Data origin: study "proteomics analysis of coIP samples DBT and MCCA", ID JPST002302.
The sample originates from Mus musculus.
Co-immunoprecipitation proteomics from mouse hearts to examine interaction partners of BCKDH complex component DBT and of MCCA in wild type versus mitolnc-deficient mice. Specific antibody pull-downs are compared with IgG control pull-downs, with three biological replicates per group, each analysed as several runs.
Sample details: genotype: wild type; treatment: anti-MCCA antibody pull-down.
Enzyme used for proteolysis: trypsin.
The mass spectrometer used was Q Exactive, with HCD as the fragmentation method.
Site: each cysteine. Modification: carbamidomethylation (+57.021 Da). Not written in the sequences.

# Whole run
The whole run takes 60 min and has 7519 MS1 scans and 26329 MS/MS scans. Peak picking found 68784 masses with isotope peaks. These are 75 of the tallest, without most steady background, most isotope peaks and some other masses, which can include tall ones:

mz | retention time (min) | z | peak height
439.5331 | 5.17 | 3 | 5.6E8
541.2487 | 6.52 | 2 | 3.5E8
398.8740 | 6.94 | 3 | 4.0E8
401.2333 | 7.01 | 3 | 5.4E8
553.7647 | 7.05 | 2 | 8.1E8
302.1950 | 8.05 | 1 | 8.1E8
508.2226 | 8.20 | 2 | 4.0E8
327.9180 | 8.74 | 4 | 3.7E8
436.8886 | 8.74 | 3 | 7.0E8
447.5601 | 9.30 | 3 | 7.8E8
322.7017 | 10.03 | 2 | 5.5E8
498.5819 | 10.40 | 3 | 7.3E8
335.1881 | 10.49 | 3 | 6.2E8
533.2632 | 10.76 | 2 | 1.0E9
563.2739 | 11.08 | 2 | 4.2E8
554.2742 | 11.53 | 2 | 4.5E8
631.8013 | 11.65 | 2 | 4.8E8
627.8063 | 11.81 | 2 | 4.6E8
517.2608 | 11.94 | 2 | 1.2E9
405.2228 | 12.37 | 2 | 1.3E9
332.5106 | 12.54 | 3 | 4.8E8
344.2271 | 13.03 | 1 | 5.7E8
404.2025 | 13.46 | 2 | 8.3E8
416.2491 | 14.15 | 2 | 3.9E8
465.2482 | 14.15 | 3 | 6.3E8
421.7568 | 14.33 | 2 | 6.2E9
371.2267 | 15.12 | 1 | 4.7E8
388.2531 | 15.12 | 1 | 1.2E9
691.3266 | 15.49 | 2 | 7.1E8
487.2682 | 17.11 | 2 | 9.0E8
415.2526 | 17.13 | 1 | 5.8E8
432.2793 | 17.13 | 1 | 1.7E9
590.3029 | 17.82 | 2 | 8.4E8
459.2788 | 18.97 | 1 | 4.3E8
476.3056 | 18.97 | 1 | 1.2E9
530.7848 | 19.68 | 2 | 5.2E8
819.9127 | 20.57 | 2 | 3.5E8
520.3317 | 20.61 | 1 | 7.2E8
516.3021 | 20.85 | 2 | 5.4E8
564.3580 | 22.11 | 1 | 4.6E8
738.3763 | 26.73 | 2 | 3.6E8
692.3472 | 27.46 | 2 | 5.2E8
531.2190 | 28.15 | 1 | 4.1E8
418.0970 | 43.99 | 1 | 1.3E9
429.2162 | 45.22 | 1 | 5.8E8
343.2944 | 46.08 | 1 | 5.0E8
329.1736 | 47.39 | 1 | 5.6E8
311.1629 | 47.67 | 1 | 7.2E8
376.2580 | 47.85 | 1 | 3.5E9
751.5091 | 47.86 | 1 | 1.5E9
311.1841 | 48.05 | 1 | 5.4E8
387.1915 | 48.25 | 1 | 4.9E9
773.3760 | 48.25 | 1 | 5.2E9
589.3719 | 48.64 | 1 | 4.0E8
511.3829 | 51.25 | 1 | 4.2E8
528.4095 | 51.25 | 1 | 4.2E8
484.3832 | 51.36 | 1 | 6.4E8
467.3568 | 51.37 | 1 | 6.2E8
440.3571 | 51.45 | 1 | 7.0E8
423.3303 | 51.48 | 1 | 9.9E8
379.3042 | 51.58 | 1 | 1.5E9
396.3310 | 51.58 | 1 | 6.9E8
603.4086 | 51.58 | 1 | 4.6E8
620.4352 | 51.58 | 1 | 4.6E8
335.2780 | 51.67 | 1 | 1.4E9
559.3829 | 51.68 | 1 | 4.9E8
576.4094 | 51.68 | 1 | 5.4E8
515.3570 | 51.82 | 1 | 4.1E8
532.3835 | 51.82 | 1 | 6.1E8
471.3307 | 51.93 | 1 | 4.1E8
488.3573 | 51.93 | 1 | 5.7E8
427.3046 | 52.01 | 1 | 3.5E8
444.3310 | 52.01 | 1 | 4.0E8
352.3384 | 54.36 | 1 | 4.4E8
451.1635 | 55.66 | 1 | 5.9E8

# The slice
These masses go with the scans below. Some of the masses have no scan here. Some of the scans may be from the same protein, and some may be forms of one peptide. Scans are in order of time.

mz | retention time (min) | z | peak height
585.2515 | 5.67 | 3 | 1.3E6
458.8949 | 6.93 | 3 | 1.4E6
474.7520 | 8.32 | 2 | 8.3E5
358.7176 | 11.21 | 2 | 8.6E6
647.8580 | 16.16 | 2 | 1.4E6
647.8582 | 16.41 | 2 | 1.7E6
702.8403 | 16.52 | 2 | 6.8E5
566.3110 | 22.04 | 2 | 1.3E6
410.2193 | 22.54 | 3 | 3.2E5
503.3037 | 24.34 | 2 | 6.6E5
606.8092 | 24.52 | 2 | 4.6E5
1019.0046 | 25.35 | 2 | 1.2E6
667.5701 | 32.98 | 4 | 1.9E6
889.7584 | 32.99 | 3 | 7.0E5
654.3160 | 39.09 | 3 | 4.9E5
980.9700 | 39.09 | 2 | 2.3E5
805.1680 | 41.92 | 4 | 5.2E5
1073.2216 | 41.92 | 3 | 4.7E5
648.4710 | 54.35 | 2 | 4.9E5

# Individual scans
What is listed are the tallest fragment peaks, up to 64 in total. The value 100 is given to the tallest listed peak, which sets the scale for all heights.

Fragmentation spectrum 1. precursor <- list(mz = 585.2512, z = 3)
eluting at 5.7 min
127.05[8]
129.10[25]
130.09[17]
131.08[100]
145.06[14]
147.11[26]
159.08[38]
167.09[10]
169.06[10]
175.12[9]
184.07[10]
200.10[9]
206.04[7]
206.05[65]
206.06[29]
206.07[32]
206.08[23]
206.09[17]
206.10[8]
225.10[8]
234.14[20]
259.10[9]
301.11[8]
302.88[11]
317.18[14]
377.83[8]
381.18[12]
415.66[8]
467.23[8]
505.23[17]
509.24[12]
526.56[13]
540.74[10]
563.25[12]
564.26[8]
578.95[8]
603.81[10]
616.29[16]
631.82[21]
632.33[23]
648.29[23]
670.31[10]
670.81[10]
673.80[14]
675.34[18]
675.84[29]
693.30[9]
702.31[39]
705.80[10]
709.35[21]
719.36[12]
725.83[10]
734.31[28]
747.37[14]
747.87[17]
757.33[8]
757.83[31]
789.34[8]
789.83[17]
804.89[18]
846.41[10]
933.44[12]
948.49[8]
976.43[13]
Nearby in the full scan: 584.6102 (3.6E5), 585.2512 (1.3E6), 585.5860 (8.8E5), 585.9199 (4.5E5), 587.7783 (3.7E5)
Annotation:
- a(2), 131.08
- y(13)-CH4SO++, 702.31
- b(2), 159.08
- y(13)++, 734.31
- y(1), 147.11
- y(1)-H2O, 129.10
- y(11)++, 648.29
- y(6), 709.35
- y(2), 234.14
- y(1)-NH3, 130.09
- y(14)-NH3++, 789.83
- y(11)-CH4SO++, 616.29
- y(3)-CH4SO, 317.18
- y(12)-CH4SO++, 673.80
- y(8), 933.44
- y(4), 509.24
- y(3), 381.18
- y(9)++, 540.74
- y(7), 846.41
- y(12)++, 705.80
- y(8)++, 467.23
- internal QGD, 301.11
- y(14)-H2O++, 789.34
First choice: SAQGDSQM[+15.9949]SHSLQM[+15.9949]SK [firm]

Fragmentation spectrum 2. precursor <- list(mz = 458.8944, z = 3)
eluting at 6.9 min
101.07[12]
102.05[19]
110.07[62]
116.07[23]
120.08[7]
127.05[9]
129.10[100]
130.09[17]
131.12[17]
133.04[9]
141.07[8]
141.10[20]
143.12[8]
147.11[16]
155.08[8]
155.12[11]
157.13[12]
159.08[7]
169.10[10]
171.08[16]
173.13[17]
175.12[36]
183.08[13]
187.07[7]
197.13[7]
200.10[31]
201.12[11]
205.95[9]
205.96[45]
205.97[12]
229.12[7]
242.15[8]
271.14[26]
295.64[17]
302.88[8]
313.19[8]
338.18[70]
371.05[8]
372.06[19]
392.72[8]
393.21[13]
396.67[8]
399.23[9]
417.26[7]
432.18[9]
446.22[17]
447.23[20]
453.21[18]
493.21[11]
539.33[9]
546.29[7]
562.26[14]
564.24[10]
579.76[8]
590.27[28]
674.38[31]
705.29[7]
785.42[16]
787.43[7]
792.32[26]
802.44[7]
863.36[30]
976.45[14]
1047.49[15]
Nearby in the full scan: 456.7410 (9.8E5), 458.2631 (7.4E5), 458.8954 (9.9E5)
Annotation:
- y(2), 338.18
- imm H, 110.07
- y(1), 175.12
- y(7), 863.36
- y(4), 590.27
- internal AQA, 271.14
- y(6), 792.32
- y(3), 453.21
- y(4)++, 295.64
- b(8), 785.42
- y(9), 1047.49
- y(8), 976.45
- b(8)++, 393.21
- imm Q, 101.07
- b(4), 399.23
- y(7)++, 432.18
- y(10)-NH3++, 579.76
- y(6)++, 396.67
- internal QAL, 313.19
- y(5), 705.29
First choice: KAQALASDHDYR [firm]

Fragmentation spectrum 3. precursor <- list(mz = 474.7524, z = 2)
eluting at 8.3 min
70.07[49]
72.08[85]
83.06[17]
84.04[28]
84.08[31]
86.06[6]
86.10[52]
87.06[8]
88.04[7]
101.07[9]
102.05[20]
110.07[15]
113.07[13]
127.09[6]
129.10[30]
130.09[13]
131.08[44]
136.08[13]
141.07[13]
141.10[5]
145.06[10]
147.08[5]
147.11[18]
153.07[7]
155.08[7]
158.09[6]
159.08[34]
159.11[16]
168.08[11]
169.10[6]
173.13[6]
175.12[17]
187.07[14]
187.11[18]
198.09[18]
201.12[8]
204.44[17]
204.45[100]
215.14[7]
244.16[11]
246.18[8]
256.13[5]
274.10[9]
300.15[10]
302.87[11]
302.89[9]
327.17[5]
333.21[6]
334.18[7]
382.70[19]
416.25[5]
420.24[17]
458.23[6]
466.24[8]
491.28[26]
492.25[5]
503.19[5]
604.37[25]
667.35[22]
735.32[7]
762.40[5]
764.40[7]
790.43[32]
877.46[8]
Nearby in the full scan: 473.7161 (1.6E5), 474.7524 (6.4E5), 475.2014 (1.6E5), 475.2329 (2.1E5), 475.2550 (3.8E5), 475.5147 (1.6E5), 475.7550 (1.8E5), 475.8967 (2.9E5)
Annotation:
- imm V, 72.08
- imm L/I, 86.10
- a(2), 131.08
- b(2), 159.08
- y(8), 790.43
- imm K-NH3, 84.08
- y(1)-H2O, 129.10
- imm E-H2O, 84.04
- y(5), 491.28
- y(6), 604.37
- imm E, 102.05
- y(1), 147.11
- b(3)-H2O, 198.09
- y(4), 420.24
- y(1)-NH3, 130.09
- b(2)-H2O, 141.07
- internal GEL, 300.15
- internal SGE, 274.10
- y(9), 877.46
- parent-NH3++, 466.24
- y(2), 246.18
- y(3), 333.21
- b(5), 458.23
First choice: ASGELASSVK [firm]

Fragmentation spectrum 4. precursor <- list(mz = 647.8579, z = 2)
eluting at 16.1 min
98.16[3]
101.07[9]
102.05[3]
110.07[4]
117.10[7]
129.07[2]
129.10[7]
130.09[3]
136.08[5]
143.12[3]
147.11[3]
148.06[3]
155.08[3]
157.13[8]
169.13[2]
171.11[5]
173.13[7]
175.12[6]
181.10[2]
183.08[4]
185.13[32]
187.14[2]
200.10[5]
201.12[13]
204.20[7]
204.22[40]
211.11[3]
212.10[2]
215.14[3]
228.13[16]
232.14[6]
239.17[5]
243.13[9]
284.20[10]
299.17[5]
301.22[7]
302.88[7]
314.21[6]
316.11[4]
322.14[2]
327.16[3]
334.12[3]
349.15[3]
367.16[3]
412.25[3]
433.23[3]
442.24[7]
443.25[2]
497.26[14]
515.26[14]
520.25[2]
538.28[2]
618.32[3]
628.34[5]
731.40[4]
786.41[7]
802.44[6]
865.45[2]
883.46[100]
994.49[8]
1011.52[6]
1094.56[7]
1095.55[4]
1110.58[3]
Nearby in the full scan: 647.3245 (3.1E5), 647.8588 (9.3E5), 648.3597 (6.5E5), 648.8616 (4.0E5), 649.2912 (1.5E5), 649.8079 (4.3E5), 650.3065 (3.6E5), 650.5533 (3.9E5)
Annotation:
- y(9), 883.46
- b(2), 185.13
- internal VQ, 228.13
- y(10)-H2O++, 497.26
- y(5), 515.26
- b(3), 284.20
- imm Q, 101.07
- a(2), 157.13
- y(10)-NH3, 994.49
- y(9)++, 442.24
- y(8), 786.41
- y(2), 232.14
- y(1), 175.12
- y(10), 1011.52
- internal AVQ, 299.17
- y(6), 628.34
- internal AV, 171.11
- internal AV-CO, 143.12
- b(4), 412.25
- internal PG, 155.08
- y(9)-H2O++, 433.23
- internal TL, 215.14
- y(11), 1110.58
- y(9)-H2O, 865.45
- internal TL-CO, 187.14
First choice: IAVQPGTLGPQ[+0.9840]GR [good]

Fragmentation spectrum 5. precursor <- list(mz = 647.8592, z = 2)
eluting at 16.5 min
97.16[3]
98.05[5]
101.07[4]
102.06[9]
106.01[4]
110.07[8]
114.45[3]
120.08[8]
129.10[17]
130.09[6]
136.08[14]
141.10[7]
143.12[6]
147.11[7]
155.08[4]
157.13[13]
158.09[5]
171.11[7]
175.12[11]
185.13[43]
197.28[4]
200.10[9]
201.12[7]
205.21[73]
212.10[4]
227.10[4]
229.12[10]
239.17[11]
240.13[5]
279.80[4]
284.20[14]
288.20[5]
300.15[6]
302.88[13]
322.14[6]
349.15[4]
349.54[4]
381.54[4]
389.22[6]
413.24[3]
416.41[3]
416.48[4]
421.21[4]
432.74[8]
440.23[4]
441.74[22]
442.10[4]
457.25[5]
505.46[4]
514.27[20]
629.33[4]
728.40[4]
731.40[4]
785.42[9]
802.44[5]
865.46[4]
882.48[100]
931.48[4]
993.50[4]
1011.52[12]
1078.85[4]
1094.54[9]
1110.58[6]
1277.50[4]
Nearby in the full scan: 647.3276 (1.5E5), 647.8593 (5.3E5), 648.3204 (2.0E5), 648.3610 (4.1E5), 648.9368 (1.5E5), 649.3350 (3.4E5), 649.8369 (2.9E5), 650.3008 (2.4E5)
The same precursor as scan 4 and at about the same time. A modification may sit on another residue here, which would move the fragments between the two sites. Recurring here: that scan's b(2), b(3), y(1), y(10) and y(11).
Annotation:
- y(9), 882.48
- b(2), 185.13
- y(9)++, 441.74
- y(5), 514.27
- b(3), 284.20
- a(2), 157.13
- y(10), 1011.52
- y(1), 175.12
- internal VQ[+0.9840], 229.12
- y(8), 785.42
- y(9)-H2O++, 432.74
- internal VQ[+0.9840]-CO, 201.12
- internal AV, 171.11
- internal AV-CO, 143.12
- y(11), 1110.58
- internal AVQ[+0.9840], 300.15
- y(4), 457.25
- y(1)-NH3, 158.09
- imm Q, 101.07
- y(10)-H2O, 993.50
- y(9)-NH3, 865.46
- y(7), 728.40
- y(4)-NH3, 440.23
- internal Q[+0.9840]P, 227.10
- internal PG, 155.08
- b(4), 413.24
First choice: IAVQ[+0.9840]PGTLGPQGR [firm]

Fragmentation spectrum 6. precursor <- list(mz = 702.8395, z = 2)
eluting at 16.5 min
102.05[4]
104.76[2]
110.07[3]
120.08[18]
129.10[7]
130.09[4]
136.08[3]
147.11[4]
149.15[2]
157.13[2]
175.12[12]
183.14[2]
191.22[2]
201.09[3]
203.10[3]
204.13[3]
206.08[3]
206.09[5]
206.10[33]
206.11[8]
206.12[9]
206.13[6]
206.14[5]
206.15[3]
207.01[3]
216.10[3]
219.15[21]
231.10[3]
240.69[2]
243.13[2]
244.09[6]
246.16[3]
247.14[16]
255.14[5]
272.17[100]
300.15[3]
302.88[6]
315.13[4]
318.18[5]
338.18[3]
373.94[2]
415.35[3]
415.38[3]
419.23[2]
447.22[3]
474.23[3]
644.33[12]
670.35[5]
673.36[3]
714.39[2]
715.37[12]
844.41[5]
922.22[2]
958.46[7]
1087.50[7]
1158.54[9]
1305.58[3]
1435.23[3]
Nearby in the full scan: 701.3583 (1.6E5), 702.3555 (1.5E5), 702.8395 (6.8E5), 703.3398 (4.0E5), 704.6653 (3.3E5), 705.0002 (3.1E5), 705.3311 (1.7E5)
Annotation: none made
First choice: no confident match

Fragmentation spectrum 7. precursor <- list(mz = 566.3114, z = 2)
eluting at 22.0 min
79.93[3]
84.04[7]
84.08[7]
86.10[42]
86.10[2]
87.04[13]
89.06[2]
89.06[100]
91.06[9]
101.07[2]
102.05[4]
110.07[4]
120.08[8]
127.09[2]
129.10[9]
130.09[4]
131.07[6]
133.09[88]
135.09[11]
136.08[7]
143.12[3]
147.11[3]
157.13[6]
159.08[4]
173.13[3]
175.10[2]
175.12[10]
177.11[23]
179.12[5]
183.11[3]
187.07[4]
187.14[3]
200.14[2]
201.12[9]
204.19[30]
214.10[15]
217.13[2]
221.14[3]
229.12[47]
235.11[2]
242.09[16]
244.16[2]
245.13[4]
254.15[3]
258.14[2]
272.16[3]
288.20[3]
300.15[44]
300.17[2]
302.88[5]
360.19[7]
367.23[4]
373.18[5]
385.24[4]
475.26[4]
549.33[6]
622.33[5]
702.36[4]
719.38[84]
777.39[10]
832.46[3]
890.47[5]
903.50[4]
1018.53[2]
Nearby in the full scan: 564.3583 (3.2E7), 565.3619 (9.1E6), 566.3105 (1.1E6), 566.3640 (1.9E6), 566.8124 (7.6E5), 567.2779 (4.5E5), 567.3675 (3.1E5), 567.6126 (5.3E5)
Annotation:
- y(6), 719.38
- b(2), 229.12
- b(3), 300.15
- imm L/I, 86.10
- y(1), 175.12
- a(2), 201.12
- imm F, 120.08
- y(6)++, 360.19
- imm Q-NH3, 84.04
- y(5), 622.33
- internal PFQ, 373.18
- y(8), 903.50
- y(4), 475.26
- y(6)-NH3, 702.36
- y(7), 832.46
- a(3), 272.16
- imm Q, 101.07
- y(9), 1018.53
First choice: LDAIPFQTAR [firm]

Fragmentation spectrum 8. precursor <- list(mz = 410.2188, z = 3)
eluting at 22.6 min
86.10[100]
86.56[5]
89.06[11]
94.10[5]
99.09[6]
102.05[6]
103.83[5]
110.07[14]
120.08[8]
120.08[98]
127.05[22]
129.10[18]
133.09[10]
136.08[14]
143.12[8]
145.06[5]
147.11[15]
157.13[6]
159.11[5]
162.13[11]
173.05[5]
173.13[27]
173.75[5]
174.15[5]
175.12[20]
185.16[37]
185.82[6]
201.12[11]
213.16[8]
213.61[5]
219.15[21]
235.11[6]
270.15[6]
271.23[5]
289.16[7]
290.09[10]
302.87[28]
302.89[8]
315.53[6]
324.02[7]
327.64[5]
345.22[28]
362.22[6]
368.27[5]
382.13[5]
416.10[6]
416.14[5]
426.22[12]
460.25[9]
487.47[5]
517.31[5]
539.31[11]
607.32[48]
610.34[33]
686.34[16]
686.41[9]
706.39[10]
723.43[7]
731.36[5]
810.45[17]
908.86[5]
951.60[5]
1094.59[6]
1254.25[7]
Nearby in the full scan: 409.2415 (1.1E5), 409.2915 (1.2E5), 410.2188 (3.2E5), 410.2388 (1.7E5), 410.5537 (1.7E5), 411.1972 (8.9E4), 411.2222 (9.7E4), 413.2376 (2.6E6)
Annotation:
- imm L/I, 86.10
- imm F, 120.08
- y(5), 610.34
- internal SL-CO, 173.13
- y(1), 175.12
- y(7), 810.45
- imm H, 110.07
- y(3), 426.22
- y(4), 539.31
- internal SL, 201.12
- y(6)-NH3, 706.39
- y(6), 723.43
- y(2), 289.16
- y(6)++, 362.22
- y(4)++, 270.15
- y(3)++, 213.61
- a(2), 145.06
- b(2), 173.05
First choice: GDFVSLALHNR [firm]

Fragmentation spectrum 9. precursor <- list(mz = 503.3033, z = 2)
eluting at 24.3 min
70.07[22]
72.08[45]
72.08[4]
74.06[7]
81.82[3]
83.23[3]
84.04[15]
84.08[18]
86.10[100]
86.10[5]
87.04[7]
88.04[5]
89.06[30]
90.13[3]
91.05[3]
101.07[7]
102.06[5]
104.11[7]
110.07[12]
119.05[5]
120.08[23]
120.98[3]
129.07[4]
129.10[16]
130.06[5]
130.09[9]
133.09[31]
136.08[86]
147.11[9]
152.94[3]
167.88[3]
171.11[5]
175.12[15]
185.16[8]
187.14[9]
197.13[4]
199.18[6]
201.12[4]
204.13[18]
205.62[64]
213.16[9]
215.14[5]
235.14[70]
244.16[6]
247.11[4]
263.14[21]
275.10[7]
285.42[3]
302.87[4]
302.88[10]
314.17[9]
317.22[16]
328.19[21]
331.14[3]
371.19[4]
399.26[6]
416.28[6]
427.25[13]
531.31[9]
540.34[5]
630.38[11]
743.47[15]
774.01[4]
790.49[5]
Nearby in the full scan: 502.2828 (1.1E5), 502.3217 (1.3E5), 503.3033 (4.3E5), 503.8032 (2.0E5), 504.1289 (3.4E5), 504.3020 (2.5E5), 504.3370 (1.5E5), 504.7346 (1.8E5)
Annotation:
- imm L/I, 86.10
- imm Y, 136.08
- a(2), 235.14
- imm V, 72.08
- internal IVD, 328.19
- b(2), 263.14
- imm K-NH3, 84.08
- y(2), 204.13
- y(3), 317.22
- y(1)-H2O, 129.10
- y(7), 743.47
- internal VIVD, 427.25
- y(6), 630.38
- internal VDV, 314.17
- y(1)-NH3, 130.09
- y(5), 531.31
- y(1), 147.11
- internal VI, 213.16
- internal VI-CO, 185.16
- y(4)-NH3, 399.26
- y(4), 416.28
- imm D, 88.04
- internal IG, 171.11
First choice: YVIVDVIGK [firm]

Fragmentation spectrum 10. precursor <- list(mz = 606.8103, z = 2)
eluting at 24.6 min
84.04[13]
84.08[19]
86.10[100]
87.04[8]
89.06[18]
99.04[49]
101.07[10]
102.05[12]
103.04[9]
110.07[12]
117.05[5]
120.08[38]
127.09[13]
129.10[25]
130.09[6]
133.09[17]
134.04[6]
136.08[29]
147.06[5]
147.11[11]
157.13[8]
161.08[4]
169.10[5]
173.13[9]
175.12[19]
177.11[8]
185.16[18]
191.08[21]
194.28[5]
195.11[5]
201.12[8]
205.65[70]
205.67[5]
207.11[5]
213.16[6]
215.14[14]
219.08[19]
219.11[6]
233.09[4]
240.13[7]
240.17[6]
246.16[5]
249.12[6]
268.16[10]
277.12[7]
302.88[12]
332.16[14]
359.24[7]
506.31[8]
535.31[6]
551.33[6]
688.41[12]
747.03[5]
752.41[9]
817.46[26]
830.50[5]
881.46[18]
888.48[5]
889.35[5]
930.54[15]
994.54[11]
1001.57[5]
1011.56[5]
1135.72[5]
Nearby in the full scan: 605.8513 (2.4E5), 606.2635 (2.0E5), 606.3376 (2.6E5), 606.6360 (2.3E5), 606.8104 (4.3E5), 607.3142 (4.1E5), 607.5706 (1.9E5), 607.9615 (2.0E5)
Annotation:
- imm L/I, 86.10
- imm F, 120.08
- y(7)-CH4SO, 817.46
- a(2), 191.08
- y(1), 175.12
- b(2), 219.08
- y(7), 881.46
- y(8)-CH4SO, 930.54
- b(3), 332.16
- imm E-H2O, 84.04
- imm E, 102.05
- y(6)-CH4SO, 688.41
- y(8), 994.54
- b(3)-CH4SO, 268.16
- y(6), 752.41
- y(4), 506.31
- y(3), 359.24
- y(2), 246.16
- y(9)-CH4SO, 1001.57
First choice: M[+15.9949]ALEM[+15.9949]VFLAR [firm]

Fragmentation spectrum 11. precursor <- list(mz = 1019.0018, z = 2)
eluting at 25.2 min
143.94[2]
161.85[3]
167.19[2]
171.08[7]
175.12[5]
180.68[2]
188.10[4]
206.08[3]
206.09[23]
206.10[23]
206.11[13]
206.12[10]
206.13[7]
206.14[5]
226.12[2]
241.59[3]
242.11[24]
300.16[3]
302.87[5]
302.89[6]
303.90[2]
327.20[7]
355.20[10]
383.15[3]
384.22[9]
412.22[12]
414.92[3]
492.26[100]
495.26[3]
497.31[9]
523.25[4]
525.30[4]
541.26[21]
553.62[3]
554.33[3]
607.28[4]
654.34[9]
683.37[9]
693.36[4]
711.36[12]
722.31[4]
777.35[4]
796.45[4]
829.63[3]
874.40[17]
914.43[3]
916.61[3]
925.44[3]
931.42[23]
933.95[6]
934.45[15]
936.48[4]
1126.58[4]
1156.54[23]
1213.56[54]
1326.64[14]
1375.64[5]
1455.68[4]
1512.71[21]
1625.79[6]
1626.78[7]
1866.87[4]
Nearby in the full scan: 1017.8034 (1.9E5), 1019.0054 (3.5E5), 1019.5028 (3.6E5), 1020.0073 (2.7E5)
Annotation:
- y(4), 492.26
- y(12), 1213.56
- internal P[+15.9949]GA, 242.11
- y(11), 1156.54
- y(9), 931.42
- y(15), 1512.71
- internal P[+15.9949]GALGE, 541.26
- y(8), 874.40
- y(13), 1326.64
- b(8), 711.36
- b(5), 412.22
- internal LP[+15.9949]GA, 355.20
- a(5), 384.22
- a(6), 497.31
- a(8), 683.37
- y(16) iso1, 1626.78
- internal P[+15.9949]G, 171.08
- y(19)++, 933.95
- y(16), 1625.79
- y(1), 175.12
- b(6), 525.30
- y(5), 607.28
- b(8)-H2O, 693.36
- y(7), 777.35
- y(14), 1455.68
- internal LGE, 300.16
- y(19)-NH3++, 925.44
- internal PP[+15.9949]GD, 383.15
- internal PQ, 226.12
First choice: GLP[+15.9949]GALGEIGPQGPP[+15.9949]GDP[+15.9949]GFR [fair]

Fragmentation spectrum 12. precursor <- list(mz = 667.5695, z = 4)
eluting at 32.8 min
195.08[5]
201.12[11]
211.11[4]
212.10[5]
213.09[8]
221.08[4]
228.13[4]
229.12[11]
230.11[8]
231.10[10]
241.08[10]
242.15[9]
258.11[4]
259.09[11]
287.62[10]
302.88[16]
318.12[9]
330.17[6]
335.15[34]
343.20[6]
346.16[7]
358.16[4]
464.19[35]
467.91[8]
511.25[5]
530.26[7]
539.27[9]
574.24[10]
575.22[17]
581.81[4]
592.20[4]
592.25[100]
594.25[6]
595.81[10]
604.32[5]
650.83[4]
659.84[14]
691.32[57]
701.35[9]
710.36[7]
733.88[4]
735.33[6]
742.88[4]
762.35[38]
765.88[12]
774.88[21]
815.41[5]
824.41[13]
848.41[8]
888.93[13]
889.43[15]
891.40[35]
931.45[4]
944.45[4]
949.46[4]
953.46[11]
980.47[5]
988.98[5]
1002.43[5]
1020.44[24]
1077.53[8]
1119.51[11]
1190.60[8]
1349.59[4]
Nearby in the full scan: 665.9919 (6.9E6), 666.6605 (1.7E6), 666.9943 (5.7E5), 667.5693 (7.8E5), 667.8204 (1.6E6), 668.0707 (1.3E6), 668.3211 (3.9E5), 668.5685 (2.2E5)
Annotation:
- y(4), 592.25
- y(5), 691.32
- y(6), 762.35
- y(3), 464.19
- y(7), 891.40
- y(2), 335.15
- y(8), 1020.44
- b(13)++, 774.88
- y(4)-NH3, 575.22
- b(15)++ iso1, 889.43
- b(11)++, 659.84
- b(14)++, 824.41
- b(15)++, 888.93
- b(13)-H2O++, 765.88
- internal DL, 229.12
- internal DL-CO, 201.12
- y(9), 1119.51
- internal EE, 259.09
- b(16)++, 953.46
- internal TE, 231.10
- b(10)++, 595.81
- y(4)-H2O++, 287.62
- y(4)-H2O, 574.24
- internal EE-H2O, 241.08
- internal QL, 242.15
- b(9)++, 539.27
- y(2)-NH3, 318.12
- b(12)-H2O++, 701.35
- b(9), 1077.53
- b(10), 1190.60
- internal TE-H2O, 213.09
- b(7), 848.41
- internal TQ, 230.11
- y(5)++, 346.16
- b(12)++, 710.36
- b(9)-H2O++, 530.26
- b(6), 735.33
- internal LTQ, 343.20
- internal DLT, 330.17
- internal TQ-H2O, 212.10
- b(14)-H2O++, 815.41
- y(8)-H2O, 1002.43
- b(17)++, 988.98
- internal QE, 258.11
- y(11), 1349.59
- internal VQ, 228.13
- b(8)-H2O, 931.45
- b(16)-H2O++, 944.45
- internal EVE, 358.16
- b(11)-H2O++, 650.83
- b(8), 949.46
First choice: KKM[+15.9949]ESDLTQLQTEVEEAVQECR [firm]

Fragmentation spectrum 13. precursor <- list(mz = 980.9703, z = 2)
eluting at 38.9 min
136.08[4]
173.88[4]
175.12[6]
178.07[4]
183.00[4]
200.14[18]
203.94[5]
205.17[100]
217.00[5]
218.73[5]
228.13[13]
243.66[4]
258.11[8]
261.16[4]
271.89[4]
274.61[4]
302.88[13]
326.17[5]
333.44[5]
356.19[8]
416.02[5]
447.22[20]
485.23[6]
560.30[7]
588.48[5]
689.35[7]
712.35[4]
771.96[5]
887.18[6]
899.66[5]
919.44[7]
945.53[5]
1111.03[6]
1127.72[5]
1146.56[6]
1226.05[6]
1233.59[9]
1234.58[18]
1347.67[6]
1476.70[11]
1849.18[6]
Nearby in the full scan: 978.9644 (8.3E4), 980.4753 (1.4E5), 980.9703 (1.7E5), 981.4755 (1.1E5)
Annotation:
- y(5), 447.22
- a(2), 200.14
- y(12), 1234.58
- b(2), 228.13
- y(14), 1476.70
- b(3), 356.19
- y(9), 919.44
- y(6), 560.30
- y(7), 689.35
- b(4), 485.23
- y(13), 1347.67
- y(3), 261.16
First choice: NLQEEISDLTEQ[+0.9840]LGEGGK [firm]

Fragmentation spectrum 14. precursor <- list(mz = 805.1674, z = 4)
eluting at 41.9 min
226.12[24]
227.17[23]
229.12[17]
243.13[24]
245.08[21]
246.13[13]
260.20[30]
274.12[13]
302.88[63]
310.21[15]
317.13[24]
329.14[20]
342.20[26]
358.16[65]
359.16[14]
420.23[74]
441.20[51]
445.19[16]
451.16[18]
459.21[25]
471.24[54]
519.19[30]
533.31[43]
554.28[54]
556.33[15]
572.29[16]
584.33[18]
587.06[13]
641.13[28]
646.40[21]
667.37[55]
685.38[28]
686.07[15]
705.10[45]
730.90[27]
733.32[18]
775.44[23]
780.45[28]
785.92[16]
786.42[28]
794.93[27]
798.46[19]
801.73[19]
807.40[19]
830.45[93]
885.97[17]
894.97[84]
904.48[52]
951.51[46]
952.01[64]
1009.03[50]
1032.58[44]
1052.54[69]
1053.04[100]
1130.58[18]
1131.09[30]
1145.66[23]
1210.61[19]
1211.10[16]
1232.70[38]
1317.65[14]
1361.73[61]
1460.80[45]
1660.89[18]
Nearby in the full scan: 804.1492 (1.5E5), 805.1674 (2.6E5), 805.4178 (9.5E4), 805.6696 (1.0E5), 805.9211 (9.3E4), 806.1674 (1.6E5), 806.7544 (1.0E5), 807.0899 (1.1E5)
Annotation:
- y(18)++ iso1, 1053.04
- y(14)++, 830.45
- y(15)++, 894.97
- y(3), 420.23
- y(18)++, 1052.54
- internal LDE, 358.16
- y(16)++ iso1, 952.01
- y(11), 1361.73
- b(6)-H2O, 667.37
- b(4), 471.24
- y(7), 904.48
- y(17)++, 1009.03
- y(16)++, 951.51
- y(12), 1460.80
- y(8), 1032.58
- y(4), 533.31
- y(10), 1232.70
- y(2), 260.20
- b(6), 685.38
- b(7)-H2O, 780.45
- y(13)-NH3++, 786.42
- y(12)++, 730.90
- y(13)++, 794.93
- b(3), 342.20
- internal DELT, 459.21
- internal EL, 243.13
- y(9), 1145.66
- y(6), 775.44
- b(2), 227.17
- internal DE, 245.08
- y(5), 646.40
- internal EAQ, 329.14
- b(7), 798.46
- y(20)+++, 807.40
- y(20)++, 1210.61
- b(5), 584.33
- y(15)-H2O++, 885.97
- internal LD, 229.12
- y(13)-H2O++, 785.92
- internal SDLE, 445.19
- a(5), 556.33
- internal LC, 274.12
- internal LC-CO, 246.13
First choice: ILDELTLCRSDLEAQVESLKEELLCLK [firm]

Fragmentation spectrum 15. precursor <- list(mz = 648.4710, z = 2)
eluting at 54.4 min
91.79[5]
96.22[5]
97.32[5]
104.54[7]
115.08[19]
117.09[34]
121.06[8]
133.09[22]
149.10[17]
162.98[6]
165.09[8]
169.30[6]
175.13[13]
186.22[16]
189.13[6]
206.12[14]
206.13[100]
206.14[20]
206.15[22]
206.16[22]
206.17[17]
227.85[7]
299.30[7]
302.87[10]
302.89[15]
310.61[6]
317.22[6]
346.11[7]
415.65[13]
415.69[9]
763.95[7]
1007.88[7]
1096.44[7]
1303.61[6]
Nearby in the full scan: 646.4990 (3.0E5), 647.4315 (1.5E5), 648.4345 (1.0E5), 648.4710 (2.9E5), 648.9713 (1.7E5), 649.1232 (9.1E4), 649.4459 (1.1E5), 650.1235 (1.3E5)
Annotation: none made
First choice: no peptide assigned

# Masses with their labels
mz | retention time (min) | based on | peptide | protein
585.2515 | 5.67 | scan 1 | SAQGDSQM[+15.9949]SHSLQM[+15.9949]SK | Nrap
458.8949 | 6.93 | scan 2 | KAQALASDHDYR | Nrap
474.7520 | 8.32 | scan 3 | ASGELASSVK | Nrap
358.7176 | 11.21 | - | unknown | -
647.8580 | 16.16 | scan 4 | IAVQPGTLGPQ[+0.9840]GR | Col4a2
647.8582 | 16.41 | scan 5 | IAVQ[+0.9840]PGTLGPQGR | Col4a2
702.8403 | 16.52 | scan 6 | unknown | -
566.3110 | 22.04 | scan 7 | LDAIPFQTAR | Nrap
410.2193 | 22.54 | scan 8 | GDFVSLALHNR | Agrn
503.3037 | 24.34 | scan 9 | YVIVDVIGK | Acacb
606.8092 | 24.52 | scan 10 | M[+15.9949]ALEM[+15.9949]VFLAR | Agrn
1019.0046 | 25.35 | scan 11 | GLP[+15.9949]GALGEIGPQGPP[+15.9949]GDP[+15.9949]GFR (uncertain) | Col4a2, if the peptide is right
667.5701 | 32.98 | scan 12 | KKM[+15.9949]ESDLTQLQTEVEEAVQECR | Myh6
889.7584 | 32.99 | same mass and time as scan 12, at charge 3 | KKM[+15.9949]ESDLTQLQTEVEEAVQECR | Myh6
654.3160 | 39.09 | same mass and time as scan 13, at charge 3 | NLQEEISDLTEQ[+0.9840]LGEGGK | Myh6
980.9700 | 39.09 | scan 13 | NLQEEISDLTEQ[+0.9840]LGEGGK | Myh6
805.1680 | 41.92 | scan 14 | ILDELTLCRSDLEAQVESLKEELLCLK | -
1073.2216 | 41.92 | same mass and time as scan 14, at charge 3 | ILDELTLCRSDLEAQVESLKEELLCLK | -
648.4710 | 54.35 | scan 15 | unknown | -

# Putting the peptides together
- Scans 1, 2, 3 and 7: 4 peptides of Nebulin-related-anchoring protein (Nrap, Q80XB4). These scans cover residues 570-579, 835-850, 1368-1379 and 1528-1537 of its 1728 residues.
- Scans 8 and 10: 2 peptides of Agrin (Agrn, A2ASQ1). These scans cover residues 1544-1553 and 1570-1580 of its 1950 residues.
- Scans 12 and 13: 2 peptides of Myosin-6 (Myh6, Q02566). These scans cover residues 1506-1523 and 1730-1751 of its 1938 residues.